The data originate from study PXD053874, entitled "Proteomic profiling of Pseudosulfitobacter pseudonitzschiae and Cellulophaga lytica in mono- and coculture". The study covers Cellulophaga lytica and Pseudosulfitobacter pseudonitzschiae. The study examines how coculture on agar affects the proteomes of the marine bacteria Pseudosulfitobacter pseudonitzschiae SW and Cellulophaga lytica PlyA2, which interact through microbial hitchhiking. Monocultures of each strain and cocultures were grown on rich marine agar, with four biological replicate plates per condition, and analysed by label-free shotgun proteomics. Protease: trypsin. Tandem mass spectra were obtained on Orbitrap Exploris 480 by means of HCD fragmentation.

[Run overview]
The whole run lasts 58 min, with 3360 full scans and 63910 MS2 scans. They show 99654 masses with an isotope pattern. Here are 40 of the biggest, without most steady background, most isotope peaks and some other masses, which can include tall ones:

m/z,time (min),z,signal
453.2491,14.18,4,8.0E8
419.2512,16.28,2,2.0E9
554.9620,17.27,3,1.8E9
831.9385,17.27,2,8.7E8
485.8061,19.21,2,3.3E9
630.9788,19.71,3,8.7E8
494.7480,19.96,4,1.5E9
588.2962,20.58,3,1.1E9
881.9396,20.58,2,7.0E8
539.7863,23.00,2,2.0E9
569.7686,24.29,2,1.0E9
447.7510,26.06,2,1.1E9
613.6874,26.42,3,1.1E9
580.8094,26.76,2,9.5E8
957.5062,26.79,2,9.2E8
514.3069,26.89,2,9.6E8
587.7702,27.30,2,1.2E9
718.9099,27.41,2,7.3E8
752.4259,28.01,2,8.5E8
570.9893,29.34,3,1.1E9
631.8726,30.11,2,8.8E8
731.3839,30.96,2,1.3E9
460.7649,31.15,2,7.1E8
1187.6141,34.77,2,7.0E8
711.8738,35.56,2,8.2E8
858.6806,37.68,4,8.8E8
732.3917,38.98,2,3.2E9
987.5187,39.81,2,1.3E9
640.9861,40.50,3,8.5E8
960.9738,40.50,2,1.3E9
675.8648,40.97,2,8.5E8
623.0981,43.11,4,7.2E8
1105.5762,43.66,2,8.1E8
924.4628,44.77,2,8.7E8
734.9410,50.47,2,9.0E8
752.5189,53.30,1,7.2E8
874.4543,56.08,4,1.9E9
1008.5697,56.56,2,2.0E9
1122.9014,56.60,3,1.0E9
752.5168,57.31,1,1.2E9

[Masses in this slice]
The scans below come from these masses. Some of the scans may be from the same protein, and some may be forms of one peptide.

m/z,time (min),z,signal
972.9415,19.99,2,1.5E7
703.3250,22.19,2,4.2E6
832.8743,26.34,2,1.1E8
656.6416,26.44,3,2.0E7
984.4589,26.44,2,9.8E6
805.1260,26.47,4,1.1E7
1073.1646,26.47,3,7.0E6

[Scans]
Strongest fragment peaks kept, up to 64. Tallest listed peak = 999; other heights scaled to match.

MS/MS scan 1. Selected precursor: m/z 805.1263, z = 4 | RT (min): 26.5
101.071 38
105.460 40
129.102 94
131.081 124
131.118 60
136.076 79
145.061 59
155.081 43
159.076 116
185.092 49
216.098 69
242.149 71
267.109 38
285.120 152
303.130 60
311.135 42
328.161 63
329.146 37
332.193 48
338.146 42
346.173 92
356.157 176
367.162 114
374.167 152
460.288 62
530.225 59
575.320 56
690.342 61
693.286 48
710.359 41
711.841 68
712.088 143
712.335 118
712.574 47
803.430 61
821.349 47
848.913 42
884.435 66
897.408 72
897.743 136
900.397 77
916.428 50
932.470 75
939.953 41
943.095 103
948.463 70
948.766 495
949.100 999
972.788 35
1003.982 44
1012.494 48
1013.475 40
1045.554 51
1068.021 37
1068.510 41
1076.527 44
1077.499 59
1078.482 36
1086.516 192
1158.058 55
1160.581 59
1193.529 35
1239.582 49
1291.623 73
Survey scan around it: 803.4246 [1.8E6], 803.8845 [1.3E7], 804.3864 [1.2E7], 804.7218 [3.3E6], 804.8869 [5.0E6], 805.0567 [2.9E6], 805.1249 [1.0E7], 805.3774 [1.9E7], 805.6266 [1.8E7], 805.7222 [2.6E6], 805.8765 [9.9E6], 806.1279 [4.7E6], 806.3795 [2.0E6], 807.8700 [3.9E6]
Possible identities:
1. SASGAPGPDYYQQQANYKMDIELDDKNAK	98%
Protein: Putative aminopeptidase (Celly_0601, F0RAP3)
Fragment assignments:
* 101.071 = Imm-Q
* 129.102 = y1-H2O
* 131.081 = a2
* 136.076 = Imm-Y
* 145.061 = SG internal
* 155.081 = PG internal
* 159.076 = b2
* 216.098 = ASG internal
* 285.120 = b4-H2O
* 303.130 = b4
* 328.161 = QQA internal
* 332.193 = y3
* 346.173 = a5
* 356.157 = b5-H2O
* 367.162 = PGPD internal
* 374.167 = b5
* 460.288 = y4
* 530.225 = PGPDY internal
* 575.320 = y5
* 690.342 = y6
* 693.286 = PGPDYY internal
* 710.359 = y12++
* 803.430 = y7
* 848.913 = y14++
* 884.435 = y15++
* 916.428 = y23+++
* 932.470 = y8
* 939.953 = y16-NH3++
* 948.463 = y16++
* 1003.982 = y17-NH3++
* 1012.494 = y17++
* 1045.554 = y9
* 1076.527 = y18++
* 1158.058 = y19++
* 1160.581 = y10
* 1239.582 = y20++
* 1291.623 = y11

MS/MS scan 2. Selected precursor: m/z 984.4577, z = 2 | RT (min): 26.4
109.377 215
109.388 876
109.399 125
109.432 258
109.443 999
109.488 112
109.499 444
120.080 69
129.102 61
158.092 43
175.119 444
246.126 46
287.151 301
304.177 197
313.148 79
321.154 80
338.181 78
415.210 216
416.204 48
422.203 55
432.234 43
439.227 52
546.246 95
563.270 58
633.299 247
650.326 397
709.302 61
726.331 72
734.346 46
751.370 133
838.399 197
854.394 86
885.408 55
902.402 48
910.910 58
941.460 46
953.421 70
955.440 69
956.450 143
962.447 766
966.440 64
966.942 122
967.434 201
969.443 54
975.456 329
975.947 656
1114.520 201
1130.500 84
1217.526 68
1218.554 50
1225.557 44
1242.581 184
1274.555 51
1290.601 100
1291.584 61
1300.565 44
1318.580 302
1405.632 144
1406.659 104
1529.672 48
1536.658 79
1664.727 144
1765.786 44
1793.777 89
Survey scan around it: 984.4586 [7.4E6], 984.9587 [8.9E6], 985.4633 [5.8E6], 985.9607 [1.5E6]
Possible identities:
1. FRQMYQEFSTPNTYR	99%
Protein: Putative aminopeptidase (Celly_0601, F0RAP3)
Fragment assignments:
* 120.080 = Imm-F
* 158.092 = y1-NH3
* 175.119 = y1
* 287.151 = b2-NH3
* 304.177 = b2
* 313.148 = TPN internal
* 321.154 = y2-NH3
* 338.181 = y2
* 415.210 = b3-NH3
* 416.204 = RQM internal
* 422.203 = y3-NH3
* 432.234 = b3
* 439.227 = y3
* 546.246 = b4-NH3
* 563.270 = b4
* 633.299 = y5-NH3
* 650.326 = y5
* 709.302 = b5-NH3
* 726.331 = b5
* 734.346 = y6-NH3
* 751.370 = y6
* 838.399 = y7
* 854.394 = b6
* 902.402 = y14-NH3++
* 910.910 = y14++
* 975.456 = precursor-H2O++
* 975.947 = precursor-NH3++
* 1114.520 = y9
* 1130.500 = b8
* 1217.526 = b9
* 1225.557 = y10-NH3
* 1242.581 = y10
* 1300.565 = b10-H2O
* 1318.580 = b10
* 1405.632 = y11
* 1529.672 = b12
* 1536.658 = y12
* 1664.727 = y13
* 1765.786 = a14
* 1793.777 = b14

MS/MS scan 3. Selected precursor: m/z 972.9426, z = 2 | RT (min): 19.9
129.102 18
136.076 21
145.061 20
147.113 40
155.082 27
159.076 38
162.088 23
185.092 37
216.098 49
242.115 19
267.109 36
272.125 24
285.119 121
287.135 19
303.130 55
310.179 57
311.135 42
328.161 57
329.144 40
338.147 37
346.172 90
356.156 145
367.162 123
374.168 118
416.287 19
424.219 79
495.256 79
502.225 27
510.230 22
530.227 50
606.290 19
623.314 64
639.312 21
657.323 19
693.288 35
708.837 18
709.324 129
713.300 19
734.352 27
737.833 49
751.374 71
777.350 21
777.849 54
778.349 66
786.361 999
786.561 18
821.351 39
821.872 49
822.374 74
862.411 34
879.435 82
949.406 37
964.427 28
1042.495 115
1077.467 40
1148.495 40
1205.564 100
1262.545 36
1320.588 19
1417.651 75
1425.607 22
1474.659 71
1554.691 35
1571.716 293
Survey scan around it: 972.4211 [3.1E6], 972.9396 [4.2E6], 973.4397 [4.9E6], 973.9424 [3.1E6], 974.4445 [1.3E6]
Compared with scan 1, the neutral mass is about 1272.61 Da lighter. Shared peaks include scan 1's b2, b4 and b5.
Possible identities:
1. SASGAPGPDYYQQQANYK	98%
Protein: Putative aminopeptidase (Celly_0601, F0RAP3)
Fragment assignments:
* 129.102 = y1-H2O
* 136.076 = Imm-Y
* 145.061 = SG internal
* 147.113 = y1
* 155.082 = PG internal
* 159.076 = b2
* 216.098 = ASG internal
* 285.119 = b4-H2O
* 287.135 = ASGA internal
* 303.130 = b4
* 310.179 = y2
* 328.161 = QQA internal
* 346.172 = a5
* 356.156 = b5-H2O
* 367.162 = PGPD internal
* 374.168 = b5
* 424.219 = y3
* 495.256 = y4
* 510.230 = b7-H2O
* 530.227 = PGPDY internal
* 606.290 = y5-NH3
* 623.314 = y5
* 693.288 = PGPDYY internal
* 709.324 = y11++
* 734.352 = y6-NH3
* 737.833 = y12++
* 751.374 = y6
* 777.350 = y13-H2O++
* 777.849 = y13-NH3++
* 778.349 = y13-NH3++ 13C
* 786.361 = y13++
* 821.872 = y14++
* 822.374 = y14++ 13C
* 862.411 = y7-NH3
* 879.435 = y7
* 964.427 = precursor-NH3++
* 1042.495 = y8
* 1205.564 = y9
* 1320.588 = y10
* 1417.651 = y11
* 1474.659 = y12
* 1554.691 = y13-NH3
* 1571.716 = y13

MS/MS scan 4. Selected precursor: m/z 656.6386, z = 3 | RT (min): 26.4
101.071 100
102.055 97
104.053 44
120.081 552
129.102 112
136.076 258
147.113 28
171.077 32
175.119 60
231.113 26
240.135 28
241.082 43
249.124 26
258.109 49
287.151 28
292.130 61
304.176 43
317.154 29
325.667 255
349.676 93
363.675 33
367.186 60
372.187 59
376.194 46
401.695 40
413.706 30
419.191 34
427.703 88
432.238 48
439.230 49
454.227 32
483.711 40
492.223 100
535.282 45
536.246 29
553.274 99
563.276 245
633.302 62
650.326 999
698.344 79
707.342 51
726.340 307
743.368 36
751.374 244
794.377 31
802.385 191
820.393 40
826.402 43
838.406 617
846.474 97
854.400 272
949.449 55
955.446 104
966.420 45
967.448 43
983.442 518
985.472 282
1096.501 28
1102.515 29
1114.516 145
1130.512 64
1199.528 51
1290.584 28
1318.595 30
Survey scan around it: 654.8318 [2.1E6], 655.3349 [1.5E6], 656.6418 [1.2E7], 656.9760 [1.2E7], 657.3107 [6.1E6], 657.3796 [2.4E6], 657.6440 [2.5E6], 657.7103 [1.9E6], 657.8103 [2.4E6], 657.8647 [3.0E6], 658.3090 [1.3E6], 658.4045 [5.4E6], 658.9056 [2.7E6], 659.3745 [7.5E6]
The same neutral mass as scan 2, at another charge and at about the same time. Recurring here: that scan's b8, b10, y1, y3, y5, y6, y7 and y9.
Possible identities:
1. FRQMYQEFSTPNTYR	90%
Protein: Putative aminopeptidase (Celly_0601, F0RAP3)
Fragment assignments:
* 101.071 = Imm-Q
* 102.055 = Imm-E
* 104.053 = Imm-M
* 120.081 = Imm-F
* 136.076 = Imm-Y
* 175.119 = y1
* 258.109 = QE internal
* 287.151 = b2-NH3
* 292.130 = YQ internal
* 304.176 = b2
* 317.154 = y5-NH3++
* 325.667 = y5++
* 363.675 = b5++
* 367.186 = y6-H2O++
* 376.194 = y6++
* 419.191 = b6-NH3++
* 427.703 = b6++
* 432.238 = b3
* 439.230 = y3
* 483.711 = b7-NH3++
* 492.223 = b7++
* 535.282 = a4
* 536.246 = y4-NH3
* 553.274 = y4
* 563.276 = b4
* 633.302 = y5-NH3
* 650.326 = y5
* 698.344 = a5
* 726.340 = b5
* 751.374 = y6
* 820.393 = y7-H2O
* 826.402 = a6
* 838.406 = y7
* 854.400 = b6
* 955.446 = a7
* 966.420 = b7-NH3
* 983.442 = b7
* 985.472 = y8
* 1096.501 = y9-H2O
* 1102.515 = a8
* 1114.516 = y9
* 1130.512 = b8
* 1199.528 = b9-H2O
* 1318.595 = b10

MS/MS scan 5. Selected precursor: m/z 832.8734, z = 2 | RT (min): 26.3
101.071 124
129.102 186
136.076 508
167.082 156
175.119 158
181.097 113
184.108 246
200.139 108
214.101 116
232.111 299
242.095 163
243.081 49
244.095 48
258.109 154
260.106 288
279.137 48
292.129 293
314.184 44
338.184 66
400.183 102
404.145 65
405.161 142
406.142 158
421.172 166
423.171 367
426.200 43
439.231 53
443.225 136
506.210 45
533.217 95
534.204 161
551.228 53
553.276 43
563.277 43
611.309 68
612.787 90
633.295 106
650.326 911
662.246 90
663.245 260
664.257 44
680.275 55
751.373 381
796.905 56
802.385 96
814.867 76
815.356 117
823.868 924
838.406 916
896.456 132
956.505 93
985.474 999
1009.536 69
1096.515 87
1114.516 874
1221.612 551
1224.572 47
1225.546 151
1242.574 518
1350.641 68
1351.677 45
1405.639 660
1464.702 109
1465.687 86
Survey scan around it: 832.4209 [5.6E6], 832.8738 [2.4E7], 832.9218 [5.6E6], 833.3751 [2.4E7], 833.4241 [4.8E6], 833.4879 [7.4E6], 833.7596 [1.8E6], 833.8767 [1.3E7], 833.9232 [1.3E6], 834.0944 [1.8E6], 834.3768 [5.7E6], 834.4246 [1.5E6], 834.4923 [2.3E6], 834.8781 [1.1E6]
Compared with scan 4, the neutral mass is about 303.16 Da lighter. Recurring here: that scan's y1, y3, y4, y5, y6, y7, y8 and y9. Moved by the same mass: that scan's b5 to 423.171 (b3 here), b6 to 551.228 (b4 here), b7 to 680.275 (b5 here).
Possible identities:
1. QMYQEFSTPNTYR	99%
Protein: Putative aminopeptidase (Celly_0601, F0RAP3)
Fragment assignments:
* 101.071 = a1
* 136.076 = Imm-Y
* 175.119 = y1
* 232.111 = a2
* 242.095 = b2-H2O
* 243.081 = b2-NH3
* 258.109 = QE internal
* 260.106 = b2
* 292.129 = YQ internal
* 338.184 = y2
* 400.183 = STPN internal
* 405.161 = b3-H2O
* 406.142 = b3-NH3
* 421.172 = YQE internal
* 423.171 = b3
* 439.231 = y3
* 533.217 = b4-H2O
* 534.204 = b4-NH3
* 551.228 = b4
* 553.276 = y4
* 612.787 = y10-H2O++
* 633.295 = y5-NH3
* 650.326 = y5
* 663.245 = b5-NH3
* 680.275 = b5
* 751.373 = y6
* 823.868 = precursor-H2O++
* 838.406 = y7
* 985.474 = y8
* 1096.515 = y9-H2O
* 1114.516 = y9
* 1224.572 = y10-H2O
* 1225.546 = y10-NH3
* 1242.574 = y10
* 1405.639 = y11
Probably mixed in: AKNEPDISFVESATR, charge 2, m/z 832.42; its peaks: b2 200.139, b3 314.184, b4 443.225, y5 563.277, y9 1009.536, y11 1221.612, y13 1464.702

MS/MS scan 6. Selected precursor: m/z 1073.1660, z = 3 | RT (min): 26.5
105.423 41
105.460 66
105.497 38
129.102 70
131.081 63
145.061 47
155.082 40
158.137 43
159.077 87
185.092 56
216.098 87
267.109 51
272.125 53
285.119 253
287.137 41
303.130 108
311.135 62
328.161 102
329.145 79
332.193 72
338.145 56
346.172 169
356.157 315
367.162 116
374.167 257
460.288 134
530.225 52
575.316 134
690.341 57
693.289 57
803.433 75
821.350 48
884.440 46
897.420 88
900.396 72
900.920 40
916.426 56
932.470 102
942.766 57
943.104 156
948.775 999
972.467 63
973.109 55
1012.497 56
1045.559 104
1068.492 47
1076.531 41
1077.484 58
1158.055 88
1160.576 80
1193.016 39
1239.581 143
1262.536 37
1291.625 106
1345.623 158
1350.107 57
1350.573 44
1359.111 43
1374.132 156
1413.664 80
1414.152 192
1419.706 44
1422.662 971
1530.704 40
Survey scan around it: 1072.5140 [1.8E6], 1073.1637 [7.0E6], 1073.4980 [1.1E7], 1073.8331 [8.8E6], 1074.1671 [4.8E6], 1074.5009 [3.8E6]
The same neutral mass as scan 1, in a different charge state and at about the same time. The peaks in common include scan 1's y9, y10, y11, y15++, y17++, y18++, y19++ and y20++.
Possible identities:
1. SASGAPGPDYYQQQANYKMDIELDDKNAK	98%
Protein: Putative aminopeptidase (Celly_0601, F0RAP3)
Fragment assignments:
* 129.102 = y1-H2O
* 131.081 = a2
* 145.061 = SG internal
* 155.082 = PG internal
* 159.077 = b2
* 216.098 = ASG internal
* 285.119 = b4-H2O
* 287.137 = ASGA internal
* 303.130 = b4
* 328.161 = QQA internal
* 332.193 = y3
* 346.172 = a5
* 356.157 = b5-H2O
* 367.162 = PGPD internal
* 374.167 = b5
* 460.288 = y4
* 530.225 = PGPDY internal
* 575.316 = y5
* 690.341 = y6
* 693.289 = PGPDYY internal
* 803.433 = y7
* 884.440 = y15++
* 932.470 = y8
* 1012.497 = y17++
* 1045.559 = y9
* 1076.531 = y18++
* 1158.055 = y19++
* 1160.576 = y10
* 1239.581 = y20++
* 1291.625 = y11
* 1345.623 = y22++
* 1374.132 = y23++
* 1413.664 = y24-H2O++
* 1414.152 = y24-NH3++
* 1419.706 = y12
* 1422.662 = y24++

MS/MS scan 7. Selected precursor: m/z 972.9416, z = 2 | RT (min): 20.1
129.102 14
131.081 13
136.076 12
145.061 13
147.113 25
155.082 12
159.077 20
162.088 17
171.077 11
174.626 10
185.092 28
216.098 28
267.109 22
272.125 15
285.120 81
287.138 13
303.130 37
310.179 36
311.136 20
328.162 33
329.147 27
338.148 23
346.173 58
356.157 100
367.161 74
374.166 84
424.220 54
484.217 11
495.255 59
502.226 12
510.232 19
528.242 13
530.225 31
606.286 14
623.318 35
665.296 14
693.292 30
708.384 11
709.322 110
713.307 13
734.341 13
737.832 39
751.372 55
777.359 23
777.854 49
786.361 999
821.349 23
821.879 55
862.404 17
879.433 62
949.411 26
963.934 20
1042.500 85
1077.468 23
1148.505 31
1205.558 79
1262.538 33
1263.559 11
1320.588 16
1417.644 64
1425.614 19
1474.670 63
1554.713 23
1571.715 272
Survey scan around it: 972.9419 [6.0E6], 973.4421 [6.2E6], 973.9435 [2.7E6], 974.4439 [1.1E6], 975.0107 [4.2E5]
Same precursor as scan 3 and at about the same time. The peaks in common include that scan's y10, y11, y11++, y12, y12++, y13, y13++ and y14++.
Possible identities:
1. SASGAPGPDYYQQQANYK	99%
Protein: Putative aminopeptidase (Celly_0601, F0RAP3)
Fragment assignments:
* 129.102 = y1-H2O
* 131.081 = a2
* 136.076 = Imm-Y
* 145.061 = SG internal
* 147.113 = y1
* 155.082 = PG internal
* 159.077 = b2
* 216.098 = ASG internal
* 285.120 = b4-H2O
* 303.130 = b4
* 310.179 = y2
* 328.162 = QQA internal
* 346.173 = a5
* 356.157 = b5-H2O
* 367.161 = PGPD internal
* 374.166 = b5
* 424.220 = y3
* 495.255 = y4
* 510.232 = b7-H2O
* 528.242 = b7
* 530.225 = PGPDY internal
* 606.286 = y5-NH3
* 623.318 = y5
* 693.292 = PGPDYY internal
* 709.322 = y11++
* 734.341 = y6-NH3
* 737.832 = y12++
* 751.372 = y6
* 777.359 = y13-H2O++
* 777.854 = y13-NH3++
* 786.361 = y13++
* 821.879 = y14++
* 862.404 = y7-NH3
* 879.433 = y7
* 963.934 = precursor-H2O++
* 1042.500 = y8
* 1205.558 = y9
* 1320.588 = y10
* 1417.644 = y11
* 1474.670 = y12
* 1571.715 = y13

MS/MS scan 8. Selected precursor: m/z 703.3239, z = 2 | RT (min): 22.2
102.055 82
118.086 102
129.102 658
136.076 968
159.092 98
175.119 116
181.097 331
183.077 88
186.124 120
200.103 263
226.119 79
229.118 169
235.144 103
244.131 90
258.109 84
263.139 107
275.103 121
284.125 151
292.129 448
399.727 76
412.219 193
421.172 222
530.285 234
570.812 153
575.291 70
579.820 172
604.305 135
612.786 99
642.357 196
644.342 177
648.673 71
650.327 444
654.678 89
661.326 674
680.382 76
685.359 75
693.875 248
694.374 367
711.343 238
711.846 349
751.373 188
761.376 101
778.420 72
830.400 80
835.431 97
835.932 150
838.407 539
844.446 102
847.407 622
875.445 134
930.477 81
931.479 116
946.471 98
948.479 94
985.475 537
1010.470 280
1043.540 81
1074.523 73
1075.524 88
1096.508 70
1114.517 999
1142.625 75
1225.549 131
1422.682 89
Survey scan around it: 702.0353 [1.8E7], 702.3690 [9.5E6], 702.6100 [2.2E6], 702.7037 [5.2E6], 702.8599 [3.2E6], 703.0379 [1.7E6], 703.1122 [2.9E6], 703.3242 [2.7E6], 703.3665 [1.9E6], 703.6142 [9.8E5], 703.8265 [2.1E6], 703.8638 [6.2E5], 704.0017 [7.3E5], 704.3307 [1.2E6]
Relative to scan 5, the neutral mass is about 259.10 Da lighter. The peaks in common include scan 5's y1, y5, y6, y7, y8 and y9. Moved by the same mass: scan 5's b4 to 292.129 (b2 here), b5 to 421.172 (b3 here).
Possible identities:
1. YQEFSTPNTYR	99%
Protein: Putative aminopeptidase (Celly_0601, F0RAP3)
Fragment assignments:
* 102.055 = Imm-E
* 136.076 = Imm-Y
* 175.119 = y1
* 275.103 = b2-NH3
* 292.129 = b2
* 421.172 = b3
* 612.786 = y10-H2O++
* 650.327 = y5
* 751.373 = y6
* 838.407 = y7
* 985.475 = y8
* 1096.508 = y9-H2O
* 1114.517 = y9
* 1225.549 = y10-NH3

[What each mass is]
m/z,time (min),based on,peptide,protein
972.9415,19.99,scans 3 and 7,SASGAPGPDYYQQQANYK,Putative aminopeptidase (F0RAP3)
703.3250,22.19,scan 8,YQEFSTPNTYR,Putative aminopeptidase (F0RAP3)
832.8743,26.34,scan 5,QMYQEFSTPNTYR,Putative aminopeptidase (F0RAP3)
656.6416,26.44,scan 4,FRQMYQEFSTPNTYR,Putative aminopeptidase (F0RAP3)
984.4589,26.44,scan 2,FRQMYQEFSTPNTYR,Putative aminopeptidase (F0RAP3)
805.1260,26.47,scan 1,SASGAPGPDYYQQQANYKMDIELDDKNAK,Putative aminopeptidase (F0RAP3)
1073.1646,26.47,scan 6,SASGAPGPDYYQQQANYKMDIELDDKNAK,Putative aminopeptidase (F0RAP3)

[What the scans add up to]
- Scans 1, 2, 3, 4, 5, 6, 7 and 8: 5 peptides of Putative aminopeptidase (Celly_0601, F0RAP3). These scans cover residues 38-81 of its 769 residues.